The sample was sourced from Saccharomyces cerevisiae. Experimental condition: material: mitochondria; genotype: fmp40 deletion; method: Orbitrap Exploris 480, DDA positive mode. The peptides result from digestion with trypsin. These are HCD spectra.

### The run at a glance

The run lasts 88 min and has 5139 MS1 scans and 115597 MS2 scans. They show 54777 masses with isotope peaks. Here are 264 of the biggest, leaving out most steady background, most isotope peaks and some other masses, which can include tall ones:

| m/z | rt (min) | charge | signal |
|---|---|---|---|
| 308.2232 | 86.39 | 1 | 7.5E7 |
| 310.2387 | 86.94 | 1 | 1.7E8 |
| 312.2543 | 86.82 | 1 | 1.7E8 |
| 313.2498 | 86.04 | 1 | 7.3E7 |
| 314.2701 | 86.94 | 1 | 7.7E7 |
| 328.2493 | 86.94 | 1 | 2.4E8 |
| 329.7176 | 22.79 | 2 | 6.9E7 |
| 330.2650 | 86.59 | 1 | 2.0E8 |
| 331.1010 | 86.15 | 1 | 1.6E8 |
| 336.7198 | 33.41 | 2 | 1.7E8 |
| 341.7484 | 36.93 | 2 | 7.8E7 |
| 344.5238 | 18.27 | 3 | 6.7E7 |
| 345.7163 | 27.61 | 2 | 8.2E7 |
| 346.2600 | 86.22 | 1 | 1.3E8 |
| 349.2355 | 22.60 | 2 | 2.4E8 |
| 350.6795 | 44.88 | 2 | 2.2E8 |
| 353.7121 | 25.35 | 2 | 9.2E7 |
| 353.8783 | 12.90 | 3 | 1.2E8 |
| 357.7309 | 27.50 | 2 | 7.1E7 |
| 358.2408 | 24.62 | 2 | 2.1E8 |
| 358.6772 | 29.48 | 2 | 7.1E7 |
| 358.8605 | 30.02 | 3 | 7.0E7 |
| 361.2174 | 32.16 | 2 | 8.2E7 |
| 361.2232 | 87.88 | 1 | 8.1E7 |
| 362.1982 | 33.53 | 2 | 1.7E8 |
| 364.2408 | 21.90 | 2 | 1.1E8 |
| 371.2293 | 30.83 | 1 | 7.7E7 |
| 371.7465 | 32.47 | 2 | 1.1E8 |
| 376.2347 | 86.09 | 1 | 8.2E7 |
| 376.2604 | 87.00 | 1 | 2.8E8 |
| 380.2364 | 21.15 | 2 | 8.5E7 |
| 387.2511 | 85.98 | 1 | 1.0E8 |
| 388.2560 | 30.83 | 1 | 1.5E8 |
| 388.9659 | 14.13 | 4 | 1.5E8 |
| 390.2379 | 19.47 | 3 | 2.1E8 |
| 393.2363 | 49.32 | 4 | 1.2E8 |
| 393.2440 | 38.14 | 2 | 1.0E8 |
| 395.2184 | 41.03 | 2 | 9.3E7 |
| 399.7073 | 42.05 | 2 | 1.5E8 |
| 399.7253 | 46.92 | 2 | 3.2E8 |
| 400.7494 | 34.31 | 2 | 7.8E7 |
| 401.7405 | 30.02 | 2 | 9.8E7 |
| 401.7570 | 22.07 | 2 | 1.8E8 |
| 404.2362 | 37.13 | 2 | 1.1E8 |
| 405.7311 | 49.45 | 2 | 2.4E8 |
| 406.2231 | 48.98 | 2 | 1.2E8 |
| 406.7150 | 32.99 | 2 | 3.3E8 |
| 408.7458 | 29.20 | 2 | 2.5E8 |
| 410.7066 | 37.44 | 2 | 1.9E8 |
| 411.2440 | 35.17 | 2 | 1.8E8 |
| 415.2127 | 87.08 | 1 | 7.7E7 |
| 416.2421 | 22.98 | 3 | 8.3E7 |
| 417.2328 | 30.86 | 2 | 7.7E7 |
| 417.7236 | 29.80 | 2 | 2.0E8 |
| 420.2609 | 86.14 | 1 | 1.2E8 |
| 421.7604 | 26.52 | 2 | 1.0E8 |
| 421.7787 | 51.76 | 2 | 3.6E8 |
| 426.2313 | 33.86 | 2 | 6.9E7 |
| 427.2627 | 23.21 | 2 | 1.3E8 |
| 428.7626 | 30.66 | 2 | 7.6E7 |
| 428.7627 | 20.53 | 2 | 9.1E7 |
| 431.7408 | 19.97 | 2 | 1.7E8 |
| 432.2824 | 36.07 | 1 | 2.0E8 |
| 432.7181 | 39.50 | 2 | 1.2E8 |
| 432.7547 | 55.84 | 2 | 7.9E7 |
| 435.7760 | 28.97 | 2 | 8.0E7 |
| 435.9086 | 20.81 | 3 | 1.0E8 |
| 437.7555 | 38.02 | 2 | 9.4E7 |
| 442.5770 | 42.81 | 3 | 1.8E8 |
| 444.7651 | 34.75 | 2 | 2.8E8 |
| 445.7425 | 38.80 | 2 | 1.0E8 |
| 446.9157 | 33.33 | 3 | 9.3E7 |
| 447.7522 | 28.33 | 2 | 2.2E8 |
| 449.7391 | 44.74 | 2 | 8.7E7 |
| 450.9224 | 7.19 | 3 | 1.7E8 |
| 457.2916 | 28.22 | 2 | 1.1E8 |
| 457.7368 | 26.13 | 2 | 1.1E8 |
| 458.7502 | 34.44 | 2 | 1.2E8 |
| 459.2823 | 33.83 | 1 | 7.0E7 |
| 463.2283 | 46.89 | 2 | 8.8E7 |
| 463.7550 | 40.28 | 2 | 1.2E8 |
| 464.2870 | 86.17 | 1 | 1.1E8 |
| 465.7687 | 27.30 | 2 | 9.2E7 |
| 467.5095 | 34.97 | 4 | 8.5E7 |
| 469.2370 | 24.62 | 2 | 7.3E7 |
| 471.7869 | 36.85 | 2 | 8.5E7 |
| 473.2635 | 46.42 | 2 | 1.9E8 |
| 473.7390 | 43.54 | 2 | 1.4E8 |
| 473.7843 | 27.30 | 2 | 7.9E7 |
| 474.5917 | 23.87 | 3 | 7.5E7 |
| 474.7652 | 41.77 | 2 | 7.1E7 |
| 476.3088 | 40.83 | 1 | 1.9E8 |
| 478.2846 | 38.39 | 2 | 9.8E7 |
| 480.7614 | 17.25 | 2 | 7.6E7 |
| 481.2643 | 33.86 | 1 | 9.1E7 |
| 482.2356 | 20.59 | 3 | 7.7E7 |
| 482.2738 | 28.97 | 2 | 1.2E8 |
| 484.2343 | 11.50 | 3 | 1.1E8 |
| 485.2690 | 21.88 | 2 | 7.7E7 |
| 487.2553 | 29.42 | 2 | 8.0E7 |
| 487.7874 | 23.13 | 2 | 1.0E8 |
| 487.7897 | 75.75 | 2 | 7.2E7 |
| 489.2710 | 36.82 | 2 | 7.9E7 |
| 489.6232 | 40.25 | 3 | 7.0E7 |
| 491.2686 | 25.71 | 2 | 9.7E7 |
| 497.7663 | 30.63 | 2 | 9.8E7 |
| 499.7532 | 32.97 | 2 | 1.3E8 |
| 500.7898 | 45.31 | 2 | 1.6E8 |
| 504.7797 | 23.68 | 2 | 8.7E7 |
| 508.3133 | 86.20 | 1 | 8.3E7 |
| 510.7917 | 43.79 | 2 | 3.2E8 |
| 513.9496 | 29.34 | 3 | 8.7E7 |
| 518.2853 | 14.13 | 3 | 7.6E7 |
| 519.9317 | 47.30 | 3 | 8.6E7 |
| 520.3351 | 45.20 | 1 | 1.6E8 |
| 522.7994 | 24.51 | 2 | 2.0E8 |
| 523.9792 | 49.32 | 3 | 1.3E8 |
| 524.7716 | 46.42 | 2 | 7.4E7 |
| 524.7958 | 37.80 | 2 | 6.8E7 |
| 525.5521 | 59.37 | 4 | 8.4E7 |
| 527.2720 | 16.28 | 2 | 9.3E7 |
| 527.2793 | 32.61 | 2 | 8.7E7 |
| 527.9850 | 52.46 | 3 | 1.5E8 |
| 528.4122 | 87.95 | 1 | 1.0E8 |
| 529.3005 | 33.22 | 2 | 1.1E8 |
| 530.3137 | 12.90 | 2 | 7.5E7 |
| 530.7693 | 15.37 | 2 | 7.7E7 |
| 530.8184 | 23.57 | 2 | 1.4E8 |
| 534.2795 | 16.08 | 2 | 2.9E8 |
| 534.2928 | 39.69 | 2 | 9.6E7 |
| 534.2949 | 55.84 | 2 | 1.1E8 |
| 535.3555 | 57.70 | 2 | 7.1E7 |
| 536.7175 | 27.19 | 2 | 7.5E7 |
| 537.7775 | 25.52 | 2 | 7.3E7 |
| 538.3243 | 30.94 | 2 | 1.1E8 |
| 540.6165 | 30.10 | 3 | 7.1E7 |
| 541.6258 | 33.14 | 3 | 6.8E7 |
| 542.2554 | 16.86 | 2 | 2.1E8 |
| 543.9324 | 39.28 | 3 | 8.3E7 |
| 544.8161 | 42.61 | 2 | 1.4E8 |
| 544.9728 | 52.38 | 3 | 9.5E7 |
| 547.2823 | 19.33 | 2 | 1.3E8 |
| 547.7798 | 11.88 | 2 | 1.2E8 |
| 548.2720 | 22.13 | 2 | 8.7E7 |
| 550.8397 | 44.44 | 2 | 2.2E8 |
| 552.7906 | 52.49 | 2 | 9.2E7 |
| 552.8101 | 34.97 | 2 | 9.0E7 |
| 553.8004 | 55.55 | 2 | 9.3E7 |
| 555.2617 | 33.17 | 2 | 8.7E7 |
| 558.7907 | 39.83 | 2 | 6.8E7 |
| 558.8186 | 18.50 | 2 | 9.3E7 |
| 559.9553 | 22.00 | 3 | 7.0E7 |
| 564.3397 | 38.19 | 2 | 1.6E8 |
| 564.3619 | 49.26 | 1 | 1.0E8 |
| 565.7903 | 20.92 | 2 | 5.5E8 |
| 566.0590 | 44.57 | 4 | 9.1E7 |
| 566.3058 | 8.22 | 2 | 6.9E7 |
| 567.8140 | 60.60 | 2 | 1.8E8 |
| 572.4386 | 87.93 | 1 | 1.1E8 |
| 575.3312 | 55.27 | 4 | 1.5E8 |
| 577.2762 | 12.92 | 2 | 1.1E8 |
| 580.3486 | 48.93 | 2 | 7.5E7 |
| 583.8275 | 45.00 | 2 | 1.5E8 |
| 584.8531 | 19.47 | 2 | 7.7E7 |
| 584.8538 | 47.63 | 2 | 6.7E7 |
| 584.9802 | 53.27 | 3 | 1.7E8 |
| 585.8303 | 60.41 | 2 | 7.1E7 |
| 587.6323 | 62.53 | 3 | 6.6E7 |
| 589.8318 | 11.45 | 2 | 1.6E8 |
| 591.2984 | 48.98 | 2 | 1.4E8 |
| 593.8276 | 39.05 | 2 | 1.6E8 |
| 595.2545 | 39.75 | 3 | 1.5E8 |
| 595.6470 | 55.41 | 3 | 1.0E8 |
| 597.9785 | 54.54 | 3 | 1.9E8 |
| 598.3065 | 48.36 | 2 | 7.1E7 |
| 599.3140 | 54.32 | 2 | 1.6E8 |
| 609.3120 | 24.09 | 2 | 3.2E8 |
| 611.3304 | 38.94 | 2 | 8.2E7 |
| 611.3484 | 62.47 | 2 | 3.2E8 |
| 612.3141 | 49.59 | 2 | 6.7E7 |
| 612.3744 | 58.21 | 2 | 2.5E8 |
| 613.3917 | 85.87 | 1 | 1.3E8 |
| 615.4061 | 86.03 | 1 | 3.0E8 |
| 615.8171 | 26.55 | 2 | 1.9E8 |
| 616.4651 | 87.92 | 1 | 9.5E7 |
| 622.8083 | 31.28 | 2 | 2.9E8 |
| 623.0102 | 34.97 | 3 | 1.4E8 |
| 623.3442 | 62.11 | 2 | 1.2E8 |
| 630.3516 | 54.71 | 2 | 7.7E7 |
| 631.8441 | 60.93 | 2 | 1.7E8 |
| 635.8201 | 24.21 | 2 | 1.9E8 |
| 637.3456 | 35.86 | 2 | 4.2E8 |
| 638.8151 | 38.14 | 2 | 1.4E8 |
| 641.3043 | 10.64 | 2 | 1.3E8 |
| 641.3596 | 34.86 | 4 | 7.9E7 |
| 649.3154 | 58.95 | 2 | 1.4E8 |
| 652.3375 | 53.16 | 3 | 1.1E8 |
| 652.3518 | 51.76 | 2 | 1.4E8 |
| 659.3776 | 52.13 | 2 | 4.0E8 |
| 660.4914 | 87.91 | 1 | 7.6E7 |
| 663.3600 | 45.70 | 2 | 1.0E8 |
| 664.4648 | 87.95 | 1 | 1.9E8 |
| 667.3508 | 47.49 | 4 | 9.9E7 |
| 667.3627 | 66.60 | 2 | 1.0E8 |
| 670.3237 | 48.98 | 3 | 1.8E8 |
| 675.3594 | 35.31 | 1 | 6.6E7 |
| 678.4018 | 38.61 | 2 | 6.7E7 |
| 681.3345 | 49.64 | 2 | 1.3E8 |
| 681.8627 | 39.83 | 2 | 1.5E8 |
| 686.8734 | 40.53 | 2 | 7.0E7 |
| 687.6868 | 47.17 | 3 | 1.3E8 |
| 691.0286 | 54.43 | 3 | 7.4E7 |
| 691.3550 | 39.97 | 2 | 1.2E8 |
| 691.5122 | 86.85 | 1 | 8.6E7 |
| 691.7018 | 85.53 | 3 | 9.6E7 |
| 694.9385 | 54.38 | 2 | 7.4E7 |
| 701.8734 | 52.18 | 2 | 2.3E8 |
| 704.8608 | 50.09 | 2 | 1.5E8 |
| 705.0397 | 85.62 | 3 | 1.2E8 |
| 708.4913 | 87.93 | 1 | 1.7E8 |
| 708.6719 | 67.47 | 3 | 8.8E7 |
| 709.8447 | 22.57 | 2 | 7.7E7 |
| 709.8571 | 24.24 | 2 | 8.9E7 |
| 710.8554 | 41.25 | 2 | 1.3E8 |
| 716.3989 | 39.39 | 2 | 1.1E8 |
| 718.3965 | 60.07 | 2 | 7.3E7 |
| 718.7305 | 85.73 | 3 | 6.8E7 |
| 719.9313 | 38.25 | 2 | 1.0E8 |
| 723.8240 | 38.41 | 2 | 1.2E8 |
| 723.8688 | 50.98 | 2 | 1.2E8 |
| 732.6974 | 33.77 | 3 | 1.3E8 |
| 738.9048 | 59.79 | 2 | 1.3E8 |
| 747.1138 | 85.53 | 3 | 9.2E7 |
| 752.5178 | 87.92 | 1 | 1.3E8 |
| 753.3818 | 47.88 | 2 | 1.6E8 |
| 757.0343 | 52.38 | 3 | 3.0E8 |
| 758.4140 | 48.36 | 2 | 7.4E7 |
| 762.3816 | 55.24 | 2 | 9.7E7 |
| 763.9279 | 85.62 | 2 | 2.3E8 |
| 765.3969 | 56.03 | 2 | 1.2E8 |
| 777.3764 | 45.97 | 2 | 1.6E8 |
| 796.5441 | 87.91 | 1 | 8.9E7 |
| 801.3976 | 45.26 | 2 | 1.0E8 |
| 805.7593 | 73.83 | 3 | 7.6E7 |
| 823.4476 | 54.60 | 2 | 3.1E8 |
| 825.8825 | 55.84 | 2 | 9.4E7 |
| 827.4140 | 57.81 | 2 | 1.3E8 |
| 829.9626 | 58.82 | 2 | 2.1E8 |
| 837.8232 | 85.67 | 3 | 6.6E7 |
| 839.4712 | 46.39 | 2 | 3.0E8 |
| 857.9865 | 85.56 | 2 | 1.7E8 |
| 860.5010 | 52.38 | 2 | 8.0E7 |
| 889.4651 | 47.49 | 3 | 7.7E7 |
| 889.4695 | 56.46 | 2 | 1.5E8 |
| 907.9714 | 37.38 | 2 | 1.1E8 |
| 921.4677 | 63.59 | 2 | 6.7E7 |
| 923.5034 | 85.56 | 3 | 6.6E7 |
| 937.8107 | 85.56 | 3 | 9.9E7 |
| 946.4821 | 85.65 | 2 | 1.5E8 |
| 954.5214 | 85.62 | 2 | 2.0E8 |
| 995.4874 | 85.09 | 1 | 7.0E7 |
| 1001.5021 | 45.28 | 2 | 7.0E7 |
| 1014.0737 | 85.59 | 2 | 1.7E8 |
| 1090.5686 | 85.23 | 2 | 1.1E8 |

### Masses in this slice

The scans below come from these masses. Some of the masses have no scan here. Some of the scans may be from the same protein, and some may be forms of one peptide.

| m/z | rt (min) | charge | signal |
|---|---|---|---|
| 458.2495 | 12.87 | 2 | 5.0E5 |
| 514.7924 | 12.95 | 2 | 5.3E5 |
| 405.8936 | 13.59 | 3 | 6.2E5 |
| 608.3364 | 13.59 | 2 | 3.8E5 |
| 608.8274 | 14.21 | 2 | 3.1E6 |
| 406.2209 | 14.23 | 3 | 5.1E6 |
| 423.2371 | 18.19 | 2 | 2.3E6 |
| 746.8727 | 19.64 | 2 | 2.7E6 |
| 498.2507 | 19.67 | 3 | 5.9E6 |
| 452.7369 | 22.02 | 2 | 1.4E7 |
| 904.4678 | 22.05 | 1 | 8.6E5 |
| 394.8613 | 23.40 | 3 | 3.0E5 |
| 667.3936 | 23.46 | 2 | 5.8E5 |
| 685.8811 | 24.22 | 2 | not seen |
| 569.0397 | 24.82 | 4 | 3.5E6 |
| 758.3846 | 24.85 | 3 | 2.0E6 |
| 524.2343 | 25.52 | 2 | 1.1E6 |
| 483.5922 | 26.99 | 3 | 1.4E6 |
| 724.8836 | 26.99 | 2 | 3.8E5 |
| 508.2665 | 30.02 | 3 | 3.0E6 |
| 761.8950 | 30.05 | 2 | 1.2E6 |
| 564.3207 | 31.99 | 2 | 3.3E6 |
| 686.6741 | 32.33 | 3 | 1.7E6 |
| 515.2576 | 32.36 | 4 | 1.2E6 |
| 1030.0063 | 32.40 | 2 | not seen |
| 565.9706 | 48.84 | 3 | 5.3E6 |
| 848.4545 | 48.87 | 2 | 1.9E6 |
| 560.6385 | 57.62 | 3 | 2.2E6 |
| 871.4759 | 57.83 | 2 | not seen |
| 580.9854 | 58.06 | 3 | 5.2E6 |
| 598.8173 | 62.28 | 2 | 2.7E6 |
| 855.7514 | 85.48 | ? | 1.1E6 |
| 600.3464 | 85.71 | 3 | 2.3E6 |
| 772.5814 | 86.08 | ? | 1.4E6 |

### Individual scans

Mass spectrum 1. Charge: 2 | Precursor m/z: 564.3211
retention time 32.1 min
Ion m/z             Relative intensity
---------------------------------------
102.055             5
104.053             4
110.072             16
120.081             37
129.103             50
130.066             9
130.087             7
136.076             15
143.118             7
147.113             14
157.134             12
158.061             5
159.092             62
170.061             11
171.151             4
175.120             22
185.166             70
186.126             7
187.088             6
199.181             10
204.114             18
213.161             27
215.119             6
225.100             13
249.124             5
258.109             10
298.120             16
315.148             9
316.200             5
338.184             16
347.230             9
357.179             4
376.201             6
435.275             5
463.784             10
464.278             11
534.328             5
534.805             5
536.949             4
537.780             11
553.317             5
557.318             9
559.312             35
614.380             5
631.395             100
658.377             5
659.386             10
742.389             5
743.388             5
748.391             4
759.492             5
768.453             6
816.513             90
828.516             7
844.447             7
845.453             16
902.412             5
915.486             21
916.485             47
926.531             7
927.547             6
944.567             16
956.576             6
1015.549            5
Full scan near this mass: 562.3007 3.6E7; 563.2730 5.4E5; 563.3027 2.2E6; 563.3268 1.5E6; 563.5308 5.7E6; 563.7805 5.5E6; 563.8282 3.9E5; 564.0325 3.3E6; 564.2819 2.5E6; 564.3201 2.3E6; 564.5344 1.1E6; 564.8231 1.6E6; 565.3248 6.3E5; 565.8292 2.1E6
Candidate: IVAGEVPDSLK - near certain, 99%
Source protein: Heat shock protein 78, mitochondrial (HSP78, P33416)
Annotation: immonium E 102.055; y1-H2O 129.103; y1-NH3 130.087; y1 147.113; a2 185.166; b2 213.161; y3 347.230; y5 559.312; y6 658.377; y8 844.447; y9 915.486

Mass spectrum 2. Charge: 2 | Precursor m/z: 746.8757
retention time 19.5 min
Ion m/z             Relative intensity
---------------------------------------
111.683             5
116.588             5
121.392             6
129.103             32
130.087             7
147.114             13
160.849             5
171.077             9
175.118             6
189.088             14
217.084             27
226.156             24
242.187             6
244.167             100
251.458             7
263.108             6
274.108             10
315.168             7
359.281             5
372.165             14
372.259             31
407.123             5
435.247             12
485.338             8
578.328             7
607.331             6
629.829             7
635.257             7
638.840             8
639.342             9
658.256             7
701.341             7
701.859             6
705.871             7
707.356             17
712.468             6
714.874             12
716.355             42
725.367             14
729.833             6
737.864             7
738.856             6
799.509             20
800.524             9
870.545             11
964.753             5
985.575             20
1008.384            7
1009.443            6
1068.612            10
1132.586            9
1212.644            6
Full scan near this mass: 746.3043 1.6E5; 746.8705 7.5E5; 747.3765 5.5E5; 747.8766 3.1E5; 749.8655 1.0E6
Candidate: TDGSM(ox)DASNILKPK - near certain, 99%
Source protein: Heat shock protein 78, mitochondrial (HSP78, P33416)
Annotation: y1-H2O 129.103; y1-NH3 130.087; y1 147.114; a2 189.088; b2 217.084; y2-H2O 226.156; internal LK 242.187; y2 244.167; b3 274.108; internal SNI 315.168; y3 372.259; internal DGSM(ox) 407.123; y4 485.338; y12-H2O^2 629.829; y12^2 638.840; y12^2 isotope 639.342; y6 712.468; precursor-CH4SO^2 714.874; precursor-H2O^2 737.864; y7 799.509; y8 870.545; y9 985.575; b10 1008.384; y10-CH4SO 1068.612; y10 1132.586

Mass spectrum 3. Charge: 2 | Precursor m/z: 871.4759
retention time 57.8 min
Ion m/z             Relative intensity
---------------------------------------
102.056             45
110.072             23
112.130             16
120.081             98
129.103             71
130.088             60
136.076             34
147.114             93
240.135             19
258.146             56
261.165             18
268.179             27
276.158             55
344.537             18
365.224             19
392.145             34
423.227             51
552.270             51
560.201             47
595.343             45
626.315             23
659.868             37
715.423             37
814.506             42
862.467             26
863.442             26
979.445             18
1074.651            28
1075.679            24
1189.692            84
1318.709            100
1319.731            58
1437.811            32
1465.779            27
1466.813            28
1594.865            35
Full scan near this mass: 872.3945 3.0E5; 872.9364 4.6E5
Candidate: RKPYAVVLFDEFEK picked at isotope +1 - near certain, 99%
Source protein: Heat shock protein 78, mitochondrial (HSP78, P33416)
Annotation: immonium E 102.056; immonium F 120.081; y1-H2O 129.103; y1-NH3 130.088; immonium Y 136.076; y1 147.114; y2-H2O 258.146; b2-NH3 268.179; y2 276.158; internal FDE 392.145; y3 423.227; y4 552.270; b10^2 595.343; b11^2 659.868; b6 715.423; b7 814.506; precursor-NH3^2 862.467; b9 1074.651; b10 1189.692; b11 1318.709; b12 1465.779; b13 1594.865

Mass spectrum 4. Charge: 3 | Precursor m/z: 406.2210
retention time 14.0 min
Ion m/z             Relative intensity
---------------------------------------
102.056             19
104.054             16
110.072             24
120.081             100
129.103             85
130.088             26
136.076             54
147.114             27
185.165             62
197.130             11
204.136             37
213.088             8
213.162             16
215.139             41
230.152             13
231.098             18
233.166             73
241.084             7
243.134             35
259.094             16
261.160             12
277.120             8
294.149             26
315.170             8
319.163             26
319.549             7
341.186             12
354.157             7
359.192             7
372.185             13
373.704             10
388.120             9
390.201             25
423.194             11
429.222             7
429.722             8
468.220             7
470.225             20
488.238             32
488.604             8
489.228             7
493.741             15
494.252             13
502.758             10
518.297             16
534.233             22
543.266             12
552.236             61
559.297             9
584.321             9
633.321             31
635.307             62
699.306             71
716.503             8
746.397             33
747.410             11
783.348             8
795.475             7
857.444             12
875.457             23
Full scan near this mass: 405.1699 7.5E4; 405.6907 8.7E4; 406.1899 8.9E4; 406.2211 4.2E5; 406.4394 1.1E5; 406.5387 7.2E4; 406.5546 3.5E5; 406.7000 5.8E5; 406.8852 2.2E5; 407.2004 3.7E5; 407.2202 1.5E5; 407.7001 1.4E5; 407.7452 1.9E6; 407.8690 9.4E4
Candidate: VLEEIDKAN(deam)GK - near certain, 99%
Source protein: Heat shock protein 78, mitochondrial (HSP78, P33416)
Annotation: immonium E 102.056; y1-H2O 129.103; y1-NH3 130.088; y1 147.114; a2 185.165; y2 204.136; b2 213.162; internal DKA 315.170; y3 319.163; y7^2 373.704; y4 390.201; y8-H2O^2 429.222; y8-NH3^2 429.722; y9-H2O^2 493.741; y9^2 502.758; y5 518.297; y10^2 559.297; b5 584.321; y6 633.321; y7 746.397; y8-H2O 857.444; y8 875.457

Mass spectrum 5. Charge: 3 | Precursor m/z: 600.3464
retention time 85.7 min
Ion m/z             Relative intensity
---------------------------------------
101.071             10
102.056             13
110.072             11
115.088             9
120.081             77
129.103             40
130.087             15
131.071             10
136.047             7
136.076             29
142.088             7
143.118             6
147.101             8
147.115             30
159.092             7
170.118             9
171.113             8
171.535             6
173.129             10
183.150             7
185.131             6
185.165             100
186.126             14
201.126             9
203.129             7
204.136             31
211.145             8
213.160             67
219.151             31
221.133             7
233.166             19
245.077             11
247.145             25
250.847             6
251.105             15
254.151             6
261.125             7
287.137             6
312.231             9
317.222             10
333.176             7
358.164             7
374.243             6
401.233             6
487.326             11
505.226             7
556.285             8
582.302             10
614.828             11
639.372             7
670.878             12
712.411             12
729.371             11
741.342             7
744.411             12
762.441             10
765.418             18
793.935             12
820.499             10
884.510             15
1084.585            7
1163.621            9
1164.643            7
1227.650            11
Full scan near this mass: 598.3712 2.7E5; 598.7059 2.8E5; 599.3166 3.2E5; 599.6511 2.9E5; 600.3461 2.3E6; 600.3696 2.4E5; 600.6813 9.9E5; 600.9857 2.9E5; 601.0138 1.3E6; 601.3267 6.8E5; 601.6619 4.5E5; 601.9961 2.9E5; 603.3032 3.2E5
Candidate: VIVFIDEVHM(ox)LLGLGK - near certain, 99%
Source protein: Heat shock protein 78, mitochondrial (HSP78, P33416)
Annotation: immonium E 102.056; immonium H 110.072; immonium F 120.081; y1-H2O 129.103; y1-NH3 130.087; internal LG-CO 143.118; y1 147.115; internal LG 171.113; a2 185.165; y2-H2O 186.126; y2 204.136; b2 213.160; internal VF-CO 219.151; internal DE 245.077; internal VF 247.145; b3 312.231; y3 317.222; internal IDE 358.164; y4 374.243; y5 487.326; y12^2 670.878; y13-CH4SO^2 712.411; y13^2 744.411; y14^2 793.935; y8 884.510; y11 1227.650

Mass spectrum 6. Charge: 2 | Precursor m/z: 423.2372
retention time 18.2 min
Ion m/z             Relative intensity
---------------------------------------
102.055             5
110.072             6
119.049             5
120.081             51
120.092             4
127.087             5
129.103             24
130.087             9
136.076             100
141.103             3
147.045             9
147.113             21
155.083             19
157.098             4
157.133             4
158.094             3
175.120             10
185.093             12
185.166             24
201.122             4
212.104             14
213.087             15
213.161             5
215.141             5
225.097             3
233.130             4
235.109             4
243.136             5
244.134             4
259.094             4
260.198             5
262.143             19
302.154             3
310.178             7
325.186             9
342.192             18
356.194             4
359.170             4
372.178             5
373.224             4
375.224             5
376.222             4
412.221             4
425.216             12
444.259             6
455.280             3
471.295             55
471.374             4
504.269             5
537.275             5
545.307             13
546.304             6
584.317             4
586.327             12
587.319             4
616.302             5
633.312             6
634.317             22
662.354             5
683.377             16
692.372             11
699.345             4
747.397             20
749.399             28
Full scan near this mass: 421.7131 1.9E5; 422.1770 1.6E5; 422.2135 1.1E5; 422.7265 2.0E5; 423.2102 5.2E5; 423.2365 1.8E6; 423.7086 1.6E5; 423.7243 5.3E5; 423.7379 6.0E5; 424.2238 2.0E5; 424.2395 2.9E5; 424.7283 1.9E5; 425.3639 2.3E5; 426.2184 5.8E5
Relative to scan 4, the neutral mass is about 371.18 Da lighter. Shared peaks include scan 4's b2 and y1. Moved by the same mass: that scan's y6 to 262.143 (y2 here), y7 to 375.224 (y3 here), y8 to 504.269 (y4 here).
Candidate: VLEEIDK - very likely, 90%
Source protein: Heat shock protein 78, mitochondrial (HSP78, P33416)
Annotation: immonium E 102.055; y1-H2O 129.103; y1-NH3 130.087; y1 147.113; a2 185.166; b2 213.161; y2-H2O 244.134; y2 262.143; y3 375.224; y4 504.269; y5 633.312; b6 699.345
Another precursor seems to contribute: PGFTAPTR (2+), giving b2 155.083; y1 175.120; b3 302.154; y3 373.224; y4 444.259; y5 545.307; y6 692.372; y7 749.399

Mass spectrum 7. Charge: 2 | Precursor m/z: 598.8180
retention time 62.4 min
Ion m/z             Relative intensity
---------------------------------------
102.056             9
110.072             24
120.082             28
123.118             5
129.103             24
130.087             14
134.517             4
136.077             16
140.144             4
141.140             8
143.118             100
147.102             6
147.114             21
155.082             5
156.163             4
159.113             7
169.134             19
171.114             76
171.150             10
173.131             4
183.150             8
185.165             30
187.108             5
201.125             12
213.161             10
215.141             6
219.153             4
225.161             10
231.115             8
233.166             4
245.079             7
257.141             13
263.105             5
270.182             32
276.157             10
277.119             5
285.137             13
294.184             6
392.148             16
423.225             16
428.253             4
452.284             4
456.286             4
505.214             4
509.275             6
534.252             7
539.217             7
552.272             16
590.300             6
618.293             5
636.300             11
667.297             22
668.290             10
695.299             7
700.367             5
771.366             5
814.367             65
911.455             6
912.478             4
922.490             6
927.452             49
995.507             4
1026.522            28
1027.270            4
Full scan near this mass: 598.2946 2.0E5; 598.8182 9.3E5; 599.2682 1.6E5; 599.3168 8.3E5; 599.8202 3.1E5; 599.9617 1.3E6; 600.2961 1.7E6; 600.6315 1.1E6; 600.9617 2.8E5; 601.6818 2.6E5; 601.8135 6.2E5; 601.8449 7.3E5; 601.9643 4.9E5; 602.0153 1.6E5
Candidate: AVVLFDEFEK - near certain, 99%
Source protein: Heat shock protein 78, mitochondrial (HSP78, P33416)
Annotation: immonium E 102.056; immonium F 120.082; y1-H2O 129.103; y1-NH3 130.087; a2 143.118; y1 147.114; b2 171.114; internal VL-CO 185.165; internal VL 213.161; internal DE 245.079; internal FD 263.105; b3 270.182; y2 276.157; internal EF 277.119; internal FDE 392.148; y3 423.225; internal FDEF 539.217; y4 552.272; precursor-NH3^2 590.300; y5 667.297; y6 814.367; y7 927.452; y8 1026.522

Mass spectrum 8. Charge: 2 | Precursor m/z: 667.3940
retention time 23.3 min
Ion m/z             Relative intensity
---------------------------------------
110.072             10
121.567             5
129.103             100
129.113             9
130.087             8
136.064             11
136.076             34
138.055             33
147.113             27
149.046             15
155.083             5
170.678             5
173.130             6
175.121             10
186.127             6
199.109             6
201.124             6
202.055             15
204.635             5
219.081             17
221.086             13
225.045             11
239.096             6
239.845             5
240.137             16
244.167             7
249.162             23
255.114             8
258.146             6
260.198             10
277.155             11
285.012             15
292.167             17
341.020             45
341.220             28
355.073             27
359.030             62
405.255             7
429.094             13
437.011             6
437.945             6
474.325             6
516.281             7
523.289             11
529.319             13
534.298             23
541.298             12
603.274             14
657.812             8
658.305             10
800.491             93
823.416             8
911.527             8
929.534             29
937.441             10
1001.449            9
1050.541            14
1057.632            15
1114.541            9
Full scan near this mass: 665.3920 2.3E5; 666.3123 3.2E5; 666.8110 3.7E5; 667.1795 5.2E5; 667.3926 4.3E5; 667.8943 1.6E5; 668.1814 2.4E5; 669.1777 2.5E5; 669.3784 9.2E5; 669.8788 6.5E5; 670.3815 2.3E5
Candidate: IYKEPASATLIK - near certain, 99%
Source protein: Mitochondrial carrier protein LEU5 (LEU5, P38702)
Annotation: y1-H2O 129.103; y1-NH3 130.087; immonium Y 136.076; y1 147.113; a2 249.162; y2 260.198; b2 277.155; b3 405.255; b4-H2O 516.281; y10^2 529.319; b4 534.298; internal PASATL 541.298; y8 800.491; y9-H2O 911.527; y9 929.534; y10 1057.632

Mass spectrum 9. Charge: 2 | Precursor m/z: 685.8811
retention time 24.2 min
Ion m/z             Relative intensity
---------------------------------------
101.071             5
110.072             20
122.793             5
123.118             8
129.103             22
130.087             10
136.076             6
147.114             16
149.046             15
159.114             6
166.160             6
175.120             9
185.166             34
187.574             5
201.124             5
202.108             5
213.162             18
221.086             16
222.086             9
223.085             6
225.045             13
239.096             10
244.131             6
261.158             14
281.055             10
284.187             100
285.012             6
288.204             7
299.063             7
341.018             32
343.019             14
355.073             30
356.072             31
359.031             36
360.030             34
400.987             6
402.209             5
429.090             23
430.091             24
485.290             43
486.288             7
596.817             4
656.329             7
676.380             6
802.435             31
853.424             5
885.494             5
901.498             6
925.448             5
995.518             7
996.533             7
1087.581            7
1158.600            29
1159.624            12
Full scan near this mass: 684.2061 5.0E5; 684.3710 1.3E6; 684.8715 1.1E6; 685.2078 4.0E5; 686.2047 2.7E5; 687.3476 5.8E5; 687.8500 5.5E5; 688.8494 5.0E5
Relative to scan 1, the neutral mass is about 243.12 Da heavier. Recurring here: scan 1's b2 and y1. Shifted by that mass: that scan's y5 to 802.435 (y7 here), y6 to 901.498 (y8 here), y8 to 1087.581 (y10 here), y9 to 1158.600 (y11 here).
Candidate: IVAGEVPDSLKDK - very likely, 90%
Source protein: Heat shock protein 78, mitochondrial (HSP78, P33416)
Annotation: y1-H2O 129.103; y1-NH3 130.087; y1 147.114; a2 185.166; b2 213.162; y2-H2O 244.131; y4-NH3 486.288; internal PDSLKD 656.329; y7 802.435; y8 901.498; y10 1087.581; y11 1158.600

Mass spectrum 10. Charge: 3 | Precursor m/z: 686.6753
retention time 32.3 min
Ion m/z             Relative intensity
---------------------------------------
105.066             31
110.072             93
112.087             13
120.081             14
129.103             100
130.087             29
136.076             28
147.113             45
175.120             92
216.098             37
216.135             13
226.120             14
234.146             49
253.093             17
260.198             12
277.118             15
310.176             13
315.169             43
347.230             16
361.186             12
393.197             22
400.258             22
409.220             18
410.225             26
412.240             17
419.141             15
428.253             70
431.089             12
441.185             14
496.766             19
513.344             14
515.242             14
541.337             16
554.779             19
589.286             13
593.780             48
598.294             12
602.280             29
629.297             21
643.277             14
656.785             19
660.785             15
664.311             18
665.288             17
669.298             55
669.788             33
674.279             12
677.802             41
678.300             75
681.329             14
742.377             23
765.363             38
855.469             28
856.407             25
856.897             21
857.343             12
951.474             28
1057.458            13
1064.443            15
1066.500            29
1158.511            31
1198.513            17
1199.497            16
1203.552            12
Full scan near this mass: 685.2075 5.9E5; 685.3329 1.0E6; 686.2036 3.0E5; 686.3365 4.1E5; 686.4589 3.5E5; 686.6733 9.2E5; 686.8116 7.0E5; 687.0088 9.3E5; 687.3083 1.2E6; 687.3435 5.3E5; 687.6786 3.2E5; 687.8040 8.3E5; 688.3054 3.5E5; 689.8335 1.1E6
Candidate: DGDKVNLLHDSVTSDDISK - near certain, 99%
Source protein: Heat shock protein 78, mitochondrial (HSP78, P33416)
Annotation: immonium H 110.072; y1-H2O 129.103; y1-NH3 130.087; y1 147.113; y2-H2O 216.135; y2 234.146; y3 347.230; internal TSDD 419.141; b9^2 496.766; b5 515.242; b11-NH3^2 589.286; y11-NH3^2 593.780; y11^2 602.280; b6 629.297; y6 664.311; b7 742.377; y7 765.363; b8 855.469; b16^2 856.407; y9 951.474; y10 1066.500; y11 1203.552

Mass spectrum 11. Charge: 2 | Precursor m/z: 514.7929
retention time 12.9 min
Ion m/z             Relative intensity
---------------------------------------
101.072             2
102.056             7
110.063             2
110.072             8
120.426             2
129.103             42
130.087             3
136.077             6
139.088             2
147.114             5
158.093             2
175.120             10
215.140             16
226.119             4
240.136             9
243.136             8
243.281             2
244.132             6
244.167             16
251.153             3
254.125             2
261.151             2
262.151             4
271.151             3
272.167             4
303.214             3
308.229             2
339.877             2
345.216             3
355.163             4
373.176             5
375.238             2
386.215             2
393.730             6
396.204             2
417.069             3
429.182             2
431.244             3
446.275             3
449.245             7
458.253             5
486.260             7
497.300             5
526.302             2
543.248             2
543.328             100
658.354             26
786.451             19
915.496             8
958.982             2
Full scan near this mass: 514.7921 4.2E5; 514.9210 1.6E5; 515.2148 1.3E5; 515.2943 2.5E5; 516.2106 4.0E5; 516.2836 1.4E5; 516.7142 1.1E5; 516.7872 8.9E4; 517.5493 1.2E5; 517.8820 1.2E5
Candidate: IEKDPALSR - near certain, 99%
Source protein: Heat shock protein 78, mitochondrial (HSP78, P33416)
Annotation: immonium E 102.056; y1-NH3 158.093; y1 175.120; a2 215.140; b2 243.136; internal KD 244.132; y2 262.151; y5^2 272.167; internal EKD-H2O 355.163; internal EKD 373.176; y3 375.238; y7^2 393.730; y4 446.275; y8-H2O^2 449.245; y8^2 458.253; b4 486.260; y5-NH3 526.302; y5 543.328; y6 658.354; y7 786.451; y8 915.496

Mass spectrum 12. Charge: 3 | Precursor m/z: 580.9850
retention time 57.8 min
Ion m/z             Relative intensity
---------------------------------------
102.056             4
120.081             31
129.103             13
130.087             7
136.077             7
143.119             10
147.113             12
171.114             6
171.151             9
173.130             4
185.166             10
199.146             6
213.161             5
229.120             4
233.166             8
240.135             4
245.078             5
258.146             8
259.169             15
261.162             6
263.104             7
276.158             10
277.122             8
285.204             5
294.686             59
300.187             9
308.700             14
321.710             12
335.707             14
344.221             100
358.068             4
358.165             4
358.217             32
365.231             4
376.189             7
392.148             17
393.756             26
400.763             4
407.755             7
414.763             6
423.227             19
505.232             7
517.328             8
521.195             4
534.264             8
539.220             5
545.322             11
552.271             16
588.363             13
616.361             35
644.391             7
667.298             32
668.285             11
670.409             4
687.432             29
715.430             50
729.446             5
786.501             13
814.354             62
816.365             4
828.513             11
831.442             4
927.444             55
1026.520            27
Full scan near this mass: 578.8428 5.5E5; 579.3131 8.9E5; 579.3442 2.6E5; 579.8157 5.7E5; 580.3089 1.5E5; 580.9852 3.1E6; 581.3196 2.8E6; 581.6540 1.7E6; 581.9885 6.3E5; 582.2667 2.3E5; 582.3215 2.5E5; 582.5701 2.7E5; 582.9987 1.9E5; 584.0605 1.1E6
Compared with scan 7, the neutral mass is about 544.31 Da heavier. The peaks in common include scan 7's y1, y2, y3, y4, y5, y6, y7 and y8. Shifted by that mass: that scan's b2 to 715.430 (b6 here).
Candidate: RKPYAVVLFDEFEK - near certain, 99%
Source protein: Heat shock protein 78, mitochondrial (HSP78, P33416)
Annotation: immonium E 102.056; immonium F 120.081; y1-H2O 129.103; y1-NH3 130.087; immonium Y 136.077; internal AV-CO 143.119; y1 147.113; internal AV 171.114; internal VV-CO 171.151; internal VL-CO 185.166; internal VV 199.146; internal VL 213.161; internal LF-CO 233.166; internal DE 245.078; y2-H2O 258.146; internal LF 261.162; internal FD 263.104; y2 276.158; internal EF 277.122; b2 285.204; b6^2 358.217; b3-NH3 365.231; internal LFD 376.189; internal FDE 392.148; b7^2 407.755; y3 423.227; internal LFDE 505.232; a4 517.328; internal DEFE 521.195; y4-H2O 534.264; internal FDEF 539.220; b4 545.322; y4 552.271; a5 588.363; b5 616.361; y5 667.298; a6 687.432; b6 715.430; y6 814.354; y7 927.444; y8 1026.520

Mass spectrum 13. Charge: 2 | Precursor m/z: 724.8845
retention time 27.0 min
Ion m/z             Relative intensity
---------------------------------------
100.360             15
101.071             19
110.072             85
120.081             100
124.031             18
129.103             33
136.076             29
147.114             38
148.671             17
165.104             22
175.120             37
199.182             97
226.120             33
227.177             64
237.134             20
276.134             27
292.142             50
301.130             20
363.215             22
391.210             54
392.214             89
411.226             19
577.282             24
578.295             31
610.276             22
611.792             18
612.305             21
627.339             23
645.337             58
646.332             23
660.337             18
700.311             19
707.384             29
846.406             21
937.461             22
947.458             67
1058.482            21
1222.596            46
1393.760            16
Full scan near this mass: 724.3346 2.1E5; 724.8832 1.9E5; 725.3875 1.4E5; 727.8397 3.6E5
Candidate: ILFQTSNPHYTK - near certain, 99%
Source protein: Mitochondrial carrier protein LEU5 (LEU5, P38702)
Annotation: immonium Q 101.071; immonium H 110.072; immonium F 120.081; y1-H2O 129.103; immonium Y 136.076; y1 147.114; a2 199.182; b2 227.177; internal FQ 276.134; internal HY 301.130; y3 411.226; y10^2 611.792; y5 645.337; y7 846.406; y8 947.458; y9-NH3 1058.482; y10 1222.596

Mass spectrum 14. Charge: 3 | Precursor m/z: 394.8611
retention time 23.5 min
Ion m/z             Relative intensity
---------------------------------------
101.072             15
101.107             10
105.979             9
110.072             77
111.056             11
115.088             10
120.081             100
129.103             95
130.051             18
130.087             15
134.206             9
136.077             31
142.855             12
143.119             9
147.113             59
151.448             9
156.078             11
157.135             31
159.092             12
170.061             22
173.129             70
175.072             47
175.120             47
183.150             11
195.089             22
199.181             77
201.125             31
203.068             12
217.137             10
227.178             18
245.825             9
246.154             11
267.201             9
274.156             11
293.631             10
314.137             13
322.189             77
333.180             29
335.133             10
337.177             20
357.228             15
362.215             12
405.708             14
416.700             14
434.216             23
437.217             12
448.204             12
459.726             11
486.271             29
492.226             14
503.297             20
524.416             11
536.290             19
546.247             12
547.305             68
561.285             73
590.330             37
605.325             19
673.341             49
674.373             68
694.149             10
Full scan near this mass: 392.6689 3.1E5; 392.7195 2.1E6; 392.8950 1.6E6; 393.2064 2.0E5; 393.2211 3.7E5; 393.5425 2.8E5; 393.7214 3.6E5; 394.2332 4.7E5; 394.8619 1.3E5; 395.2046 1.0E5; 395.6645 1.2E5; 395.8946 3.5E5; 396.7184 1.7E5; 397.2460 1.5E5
Candidate: DSLGHHVDFR - near certain, 99%
Source protein: Heat shock protein 78, mitochondrial (HSP78, P33416)
Annotation: immonium H 110.072; immonium F 120.081; a2 175.072; y1 175.120; b2 203.068; y2 322.189; y5^2 337.177; y6^2 405.708; y7^2 434.216; y3 437.217; b5-H2O 492.226; y4 536.290; y5 673.341

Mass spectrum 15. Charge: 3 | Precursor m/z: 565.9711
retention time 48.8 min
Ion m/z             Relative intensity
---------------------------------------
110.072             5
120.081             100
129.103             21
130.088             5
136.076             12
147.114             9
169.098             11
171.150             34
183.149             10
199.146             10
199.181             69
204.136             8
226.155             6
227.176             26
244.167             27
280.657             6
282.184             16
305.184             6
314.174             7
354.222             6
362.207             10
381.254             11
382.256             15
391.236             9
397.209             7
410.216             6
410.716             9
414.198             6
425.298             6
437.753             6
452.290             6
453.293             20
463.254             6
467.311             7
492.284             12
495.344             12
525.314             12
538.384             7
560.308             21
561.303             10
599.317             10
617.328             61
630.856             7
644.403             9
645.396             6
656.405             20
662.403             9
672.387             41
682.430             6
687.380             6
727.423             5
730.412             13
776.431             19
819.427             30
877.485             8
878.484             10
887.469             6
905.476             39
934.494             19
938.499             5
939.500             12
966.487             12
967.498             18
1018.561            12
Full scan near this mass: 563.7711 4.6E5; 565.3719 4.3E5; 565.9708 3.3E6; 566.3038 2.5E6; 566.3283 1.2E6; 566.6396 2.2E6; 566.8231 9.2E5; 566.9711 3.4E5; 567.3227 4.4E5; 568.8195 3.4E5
Candidate: RPIASFM(ox)FLGPTGTGK - near certain, 99%
Source protein: Heat shock protein 78, mitochondrial (HSP78, P33416)
Annotation: immonium F 120.081; y1-H2O 129.103; y1-NH3 130.088; y1 147.114; y2 204.136; y6^2 280.657; internal PIA 282.184; y3 305.184; y4 362.207; b7^2 410.216; internal PTGTG 414.198; y5 463.254; b5 525.314; y6 560.308; y7-H2O 599.317; y7 617.328; b6 672.387; y8 730.412; b7 819.427; y9 877.485; a8 938.499; b8 966.487

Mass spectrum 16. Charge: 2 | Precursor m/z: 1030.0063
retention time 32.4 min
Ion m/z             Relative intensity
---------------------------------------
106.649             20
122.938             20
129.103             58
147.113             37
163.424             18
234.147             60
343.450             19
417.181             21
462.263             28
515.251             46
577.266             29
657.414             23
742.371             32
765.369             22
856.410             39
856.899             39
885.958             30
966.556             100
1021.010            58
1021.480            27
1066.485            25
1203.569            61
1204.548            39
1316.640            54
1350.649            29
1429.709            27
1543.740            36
Candidate: DGDKVNLLHDSVTSDDISK picked at isotope +1 - near certain, 99%
Source protein: Heat shock protein 78, mitochondrial (HSP78, P33416)
Annotation: y1-H2O 129.103; y1 147.113; y2 234.147; y4 462.263; b5 515.251; b7 742.371; y7 765.369; y16^2 885.958; precursor-NH3^2 1021.010; y10 1066.485; y11 1203.569; y12 1316.640; y13 1429.709; y14 1543.740

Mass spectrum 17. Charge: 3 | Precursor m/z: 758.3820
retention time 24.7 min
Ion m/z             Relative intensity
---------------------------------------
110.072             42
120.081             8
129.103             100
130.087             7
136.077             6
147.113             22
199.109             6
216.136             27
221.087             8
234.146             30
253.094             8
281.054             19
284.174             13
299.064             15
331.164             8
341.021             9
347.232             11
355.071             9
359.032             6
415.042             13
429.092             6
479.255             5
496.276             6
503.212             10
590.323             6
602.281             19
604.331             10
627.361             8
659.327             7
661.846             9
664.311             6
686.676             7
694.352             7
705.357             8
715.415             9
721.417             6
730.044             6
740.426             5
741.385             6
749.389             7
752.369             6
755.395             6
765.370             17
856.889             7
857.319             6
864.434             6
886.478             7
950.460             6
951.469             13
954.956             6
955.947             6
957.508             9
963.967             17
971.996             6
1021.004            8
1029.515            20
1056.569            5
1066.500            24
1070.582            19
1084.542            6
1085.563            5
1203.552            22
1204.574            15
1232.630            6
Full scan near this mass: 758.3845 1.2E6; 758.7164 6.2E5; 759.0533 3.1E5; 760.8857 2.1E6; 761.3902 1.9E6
Relative to scan 10, this peptide measures about 215.12 Da heavier. The peaks in common include that scan's y2, y3, y6, y7, y9, y10, y11 and y11^2. Moved by the same mass, divided by the ion's charge: scan 10's b7 to 957.508 (b9 here), b8 to 1070.582 (b10 here), b9^2 to 604.331 (b11^2 here), b16^2 to 963.967 (b18^2 here).
Candidate: SKDGDKVNLLHDSVTSDDISK - near certain, 99%
Source protein: Heat shock protein 78, mitochondrial (HSP78, P33416)
Annotation: immonium H 110.072; y1-H2O 129.103; y1-NH3 130.087; y1 147.113; b2-NH3 199.109; b2 216.136; y2 234.146; internal HD 253.094; b3 331.164; y3 347.232; b9^2 479.255; b5 503.212; y11^2 602.281; b11^2 604.331; b12^2 661.846; y6 664.311; y19^3 686.676; b13^2 705.357; precursor-H2O^3 752.369; y7 765.370; y8 864.434; y9 951.469; b18-H2O^2 954.956; b9 957.508; b18^2 963.967; y18^2 971.996; y19-NH3^2 1021.004; y19^2 1029.515; y10 1066.500; b10 1070.582; y20-H2O^2 1084.542; y11 1203.552

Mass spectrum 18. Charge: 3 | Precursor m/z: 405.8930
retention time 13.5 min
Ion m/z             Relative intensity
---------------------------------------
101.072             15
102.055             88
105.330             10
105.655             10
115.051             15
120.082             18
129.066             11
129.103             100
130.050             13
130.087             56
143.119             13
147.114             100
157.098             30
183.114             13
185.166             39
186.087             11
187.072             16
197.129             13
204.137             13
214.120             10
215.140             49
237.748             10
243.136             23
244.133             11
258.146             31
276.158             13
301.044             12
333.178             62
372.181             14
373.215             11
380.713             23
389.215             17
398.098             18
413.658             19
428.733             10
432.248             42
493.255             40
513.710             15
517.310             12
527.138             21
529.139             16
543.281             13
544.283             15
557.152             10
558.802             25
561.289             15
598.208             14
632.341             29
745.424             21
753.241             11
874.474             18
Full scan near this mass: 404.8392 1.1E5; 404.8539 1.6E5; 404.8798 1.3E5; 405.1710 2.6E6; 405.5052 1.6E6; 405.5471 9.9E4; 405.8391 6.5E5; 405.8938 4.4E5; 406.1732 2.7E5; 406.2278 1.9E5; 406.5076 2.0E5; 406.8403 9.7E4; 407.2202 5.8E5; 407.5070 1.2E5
Against scan 4, the neutral mass is about 0.98 Da lighter. The peaks in common include scan 4's y1 and y2. Shifted by that mass, divided by the ion's charge: scan 4's y4 to 389.215, y5 to 517.310, y6 to 632.341, y7 to 745.424, y7^2 to 373.215.
Candidate: VLEEIDKANGK - near certain, 99%
Source protein: Heat shock protein 78, mitochondrial (HSP78, P33416)
Annotation: immonium E 102.055; y1-H2O 129.103; y1-NH3 130.087; y1 147.114; a2 185.166; y2 204.137; internal LEE 372.181; y7^2 373.215; y4 389.215; y8-H2O^2 428.733; y9-H2O^2 493.255; y5 517.310; y10^2 558.802; y6 632.341; y7 745.424; y8 874.474

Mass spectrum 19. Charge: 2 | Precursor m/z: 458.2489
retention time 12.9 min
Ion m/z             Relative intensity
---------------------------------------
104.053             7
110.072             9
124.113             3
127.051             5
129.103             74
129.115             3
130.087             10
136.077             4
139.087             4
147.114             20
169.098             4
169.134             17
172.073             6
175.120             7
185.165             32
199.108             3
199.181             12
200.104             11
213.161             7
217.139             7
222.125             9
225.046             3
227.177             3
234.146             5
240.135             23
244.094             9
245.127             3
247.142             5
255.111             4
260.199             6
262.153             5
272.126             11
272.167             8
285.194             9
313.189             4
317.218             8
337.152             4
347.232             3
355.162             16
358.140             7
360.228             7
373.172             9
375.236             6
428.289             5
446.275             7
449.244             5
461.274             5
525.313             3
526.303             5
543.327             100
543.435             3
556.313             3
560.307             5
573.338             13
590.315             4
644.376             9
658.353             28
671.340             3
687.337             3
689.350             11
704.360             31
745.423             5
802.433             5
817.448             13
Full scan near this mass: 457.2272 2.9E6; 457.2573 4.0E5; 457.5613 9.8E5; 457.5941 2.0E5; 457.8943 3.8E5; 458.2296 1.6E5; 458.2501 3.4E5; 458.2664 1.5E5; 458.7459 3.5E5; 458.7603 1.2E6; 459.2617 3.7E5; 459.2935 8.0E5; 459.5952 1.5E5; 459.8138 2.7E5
Relative to scan 11, the neutral mass is about 113.09 Da lighter. Recurring here: scan 11's y1, y2, y3, y4, y5, y5^2 and y6. Moved by the same mass: that scan's b4 to 373.172 (b3 here).
Candidate: EKDPALSR - near certain, 99%
Source protein: Heat shock protein 78, mitochondrial (HSP78, P33416)
Annotation: immonium R 129.115; y1 175.120; b2-H2O 240.135; y2-NH3 245.127; y2 262.153; y5^2 272.167; b3-H2O 355.162; b3 373.172; y3 375.236; y4 446.275; precursor-H2O^2 449.244; y5-H2O 525.313; y5-NH3 526.303; y5 543.327; y6 658.353

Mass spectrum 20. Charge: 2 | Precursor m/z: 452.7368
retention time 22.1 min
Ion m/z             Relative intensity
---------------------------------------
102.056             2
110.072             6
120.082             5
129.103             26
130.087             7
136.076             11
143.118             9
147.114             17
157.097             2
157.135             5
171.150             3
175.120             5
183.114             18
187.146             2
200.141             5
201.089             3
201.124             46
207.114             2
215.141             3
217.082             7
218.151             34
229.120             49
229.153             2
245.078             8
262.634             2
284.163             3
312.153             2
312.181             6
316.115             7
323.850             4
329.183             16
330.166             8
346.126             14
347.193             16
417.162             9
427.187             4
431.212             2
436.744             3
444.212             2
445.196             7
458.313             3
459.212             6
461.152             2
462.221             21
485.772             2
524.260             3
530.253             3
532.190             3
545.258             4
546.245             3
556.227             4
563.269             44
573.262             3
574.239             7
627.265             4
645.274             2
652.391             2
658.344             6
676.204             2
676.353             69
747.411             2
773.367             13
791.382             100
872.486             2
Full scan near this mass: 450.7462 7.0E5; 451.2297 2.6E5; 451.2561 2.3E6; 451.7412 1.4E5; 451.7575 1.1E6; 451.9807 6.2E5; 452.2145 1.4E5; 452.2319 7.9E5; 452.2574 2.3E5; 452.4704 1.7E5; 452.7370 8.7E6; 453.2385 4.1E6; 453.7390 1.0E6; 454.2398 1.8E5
Candidate: IDLTDEAK - near certain, 99%
Source protein: Heat shock protein 78, mitochondrial (HSP78, P33416)
Annotation: immonium E 102.056; y1-H2O 129.103; y1-NH3 130.087; y1 147.114; internal LT-CO 187.146; y2-H2O 200.141; internal EA 201.089; a2 201.124; internal LT 215.141; internal TD 217.082; y2 218.151; b2 229.120; internal DE 245.078; internal DEA 316.115; y3-H2O 329.183; y3-NH3 330.166; internal TDE 346.126; y3 347.193; internal TDEA 417.162; y4-H2O 444.212; y4-NH3 445.196; internal LTDE 459.212; y4 462.221; y5-H2O 545.258; y5-NH3 546.245; y5 563.269; y6-H2O 658.344; y6 676.353; y7-H2O 773.367; y7 791.382

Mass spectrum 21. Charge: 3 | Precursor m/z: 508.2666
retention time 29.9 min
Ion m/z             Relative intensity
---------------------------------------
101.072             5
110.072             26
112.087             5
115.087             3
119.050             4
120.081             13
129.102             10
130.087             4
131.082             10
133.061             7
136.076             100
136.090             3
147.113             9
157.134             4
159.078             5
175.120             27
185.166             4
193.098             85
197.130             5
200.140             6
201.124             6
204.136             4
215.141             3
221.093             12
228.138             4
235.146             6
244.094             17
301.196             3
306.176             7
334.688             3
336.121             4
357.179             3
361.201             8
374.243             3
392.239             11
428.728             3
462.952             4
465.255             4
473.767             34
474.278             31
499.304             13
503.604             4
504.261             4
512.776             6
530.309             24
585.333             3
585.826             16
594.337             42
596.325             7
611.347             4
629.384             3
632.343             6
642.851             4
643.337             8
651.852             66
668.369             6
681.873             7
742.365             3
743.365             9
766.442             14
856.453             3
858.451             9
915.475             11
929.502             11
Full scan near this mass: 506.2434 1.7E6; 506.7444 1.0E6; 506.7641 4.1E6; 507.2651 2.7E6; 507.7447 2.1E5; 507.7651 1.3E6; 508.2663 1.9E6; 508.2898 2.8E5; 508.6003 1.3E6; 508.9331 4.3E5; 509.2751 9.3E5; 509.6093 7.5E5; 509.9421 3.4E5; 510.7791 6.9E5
Candidate: GYDQLYGARPLNR - near certain, 99%
Source protein: Heat shock protein 78, mitochondrial (HSP78, P33416)
Annotation: immonium Q 101.072; immonium R-NH3 112.087; immonium Y 136.076; y1 175.120; a2 193.098; internal LN-CO 200.140; b2 221.093; internal LN 228.138; internal DQ 244.094; b3 336.121; internal DQL 357.179; y7^2 392.239; y8-NH3^2 465.255; y8^2 473.767; y4 499.304; y9^2 530.309; y10-NH3^2 585.826; y10^2 594.337; y11-H2O^2 642.851; y11-NH3^2 643.337; y11^2 651.852; y7-NH3 766.442; y8-NH3 929.502

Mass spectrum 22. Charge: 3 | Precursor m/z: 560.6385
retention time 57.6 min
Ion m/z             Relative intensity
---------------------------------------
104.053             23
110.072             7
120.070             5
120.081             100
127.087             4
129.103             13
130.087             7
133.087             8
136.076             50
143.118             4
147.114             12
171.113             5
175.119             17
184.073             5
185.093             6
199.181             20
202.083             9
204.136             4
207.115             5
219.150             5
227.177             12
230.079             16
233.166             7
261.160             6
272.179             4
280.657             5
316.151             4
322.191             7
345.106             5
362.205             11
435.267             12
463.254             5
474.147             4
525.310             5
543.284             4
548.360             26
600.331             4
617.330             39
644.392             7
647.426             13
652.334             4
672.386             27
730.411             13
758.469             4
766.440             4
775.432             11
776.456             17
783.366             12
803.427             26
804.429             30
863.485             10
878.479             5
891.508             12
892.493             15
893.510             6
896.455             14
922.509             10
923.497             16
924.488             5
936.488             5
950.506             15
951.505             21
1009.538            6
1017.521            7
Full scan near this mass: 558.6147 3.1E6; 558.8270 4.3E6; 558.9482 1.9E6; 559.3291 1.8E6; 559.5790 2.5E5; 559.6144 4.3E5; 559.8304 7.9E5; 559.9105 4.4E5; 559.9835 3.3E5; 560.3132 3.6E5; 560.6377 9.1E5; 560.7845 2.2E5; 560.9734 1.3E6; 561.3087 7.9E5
Against scan 15, this peptide measures about 16.00 Da lighter. The peaks in common include that scan's b6, y1, y2, y4, y5, y6^2, y7 and y8. Moved by the same mass: that scan's b7 to 803.427, b8 to 950.506.
Candidate: RPIASFMFLGPTGTGK - near certain, 99%
Source protein: Heat shock protein 78, mitochondrial (HSP78, P33416)
Annotation: immonium M 104.053; immonium F 120.081; y1-H2O 129.103; y1-NH3 130.087; y1 147.114; b3-H2O^2 175.119; y2 204.136; y6^2 280.657; y4 362.205; y5 463.254; y6-NH3 543.284; b11-H2O^2 600.331; y7 617.330; a6 644.392; b6 672.386; y8 730.411; a7 775.432; b7 803.427; b8 950.506

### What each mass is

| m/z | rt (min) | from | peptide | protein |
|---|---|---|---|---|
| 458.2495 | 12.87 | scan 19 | EKDPALSR | HSP78 |
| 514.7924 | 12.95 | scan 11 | IEKDPALSR | HSP78 |
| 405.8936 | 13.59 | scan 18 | VLEEIDKANGK | HSP78 |
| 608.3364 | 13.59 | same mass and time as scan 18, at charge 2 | VLEEIDKANGK | HSP78 |
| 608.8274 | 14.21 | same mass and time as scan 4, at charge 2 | VLEEIDKAN(deam)GK | HSP78 |
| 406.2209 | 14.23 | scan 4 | VLEEIDKAN(deam)GK | HSP78 |
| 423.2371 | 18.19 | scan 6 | VLEEIDK | HSP78 |
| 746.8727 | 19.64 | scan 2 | TDGSM(ox)DASNILKPK | HSP78 |
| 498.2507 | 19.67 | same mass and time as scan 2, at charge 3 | TDGSM(ox)DASNILKPK | HSP78 |
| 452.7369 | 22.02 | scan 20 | IDLTDEAK | HSP78 |
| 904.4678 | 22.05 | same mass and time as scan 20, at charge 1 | IDLTDEAK | HSP78 |
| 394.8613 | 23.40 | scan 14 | DSLGHHVDFR | HSP78 |
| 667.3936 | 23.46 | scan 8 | IYKEPASATLIK | LEU5 |
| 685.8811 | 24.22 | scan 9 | IVAGEVPDSLKDK | HSP78 |
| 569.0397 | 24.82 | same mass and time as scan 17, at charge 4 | SKDGDKVNLLHDSVTSDDISK | HSP78 |
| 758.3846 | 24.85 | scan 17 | SKDGDKVNLLHDSVTSDDISK | HSP78 |
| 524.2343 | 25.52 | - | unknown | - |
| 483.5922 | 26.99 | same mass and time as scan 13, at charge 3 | ILFQTSNPHYTK | LEU5 |
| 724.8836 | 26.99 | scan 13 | ILFQTSNPHYTK | LEU5 |
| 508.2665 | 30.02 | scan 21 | GYDQLYGARPLNR | HSP78 |
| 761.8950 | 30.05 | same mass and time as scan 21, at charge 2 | GYDQLYGARPLNR | HSP78 |
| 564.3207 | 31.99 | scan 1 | IVAGEVPDSLK | HSP78 |
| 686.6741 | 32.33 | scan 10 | DGDKVNLLHDSVTSDDISK | HSP78 |
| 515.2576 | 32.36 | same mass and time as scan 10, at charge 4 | DGDKVNLLHDSVTSDDISK | HSP78 |
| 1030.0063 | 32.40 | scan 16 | DGDKVNLLHDSVTSDDISK picked at isotope +1 | HSP78 |
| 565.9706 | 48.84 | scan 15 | RPIASFM(ox)FLGPTGTGK | HSP78 |
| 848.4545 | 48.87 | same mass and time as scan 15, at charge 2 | RPIASFM(ox)FLGPTGTGK | HSP78 |
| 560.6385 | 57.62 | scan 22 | RPIASFMFLGPTGTGK | HSP78 |
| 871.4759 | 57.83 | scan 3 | RKPYAVVLFDEFEK picked at isotope +1 | HSP78 |
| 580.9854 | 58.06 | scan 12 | RKPYAVVLFDEFEK | HSP78 |
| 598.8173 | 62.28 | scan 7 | AVVLFDEFEK | HSP78 |
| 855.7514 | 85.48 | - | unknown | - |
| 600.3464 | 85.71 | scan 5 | VIVFIDEVHM(ox)LLGLGK | HSP78 |
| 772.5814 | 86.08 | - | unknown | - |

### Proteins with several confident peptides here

- Scans 1, 2, 3, 4, 5, 6, 7, 9, 10, 11, 12, 14, 15, 16, 17, 18, 19, 20, 21 and 22: 16 peptides of Heat shock protein 78, mitochondrial (HSP78, P33416). These scans cover residues 160-172, 199-239, 258-266, 454-474, 532-547, 604-617, 637-646, 733-740 and 747-759 of its 811 residues.
- Scans 8 and 13: 2 peptides of Mitochondrial carrier protein LEU5 (LEU5, P38702). These scans cover residues 59-70 and 178-189 of its 357 residues.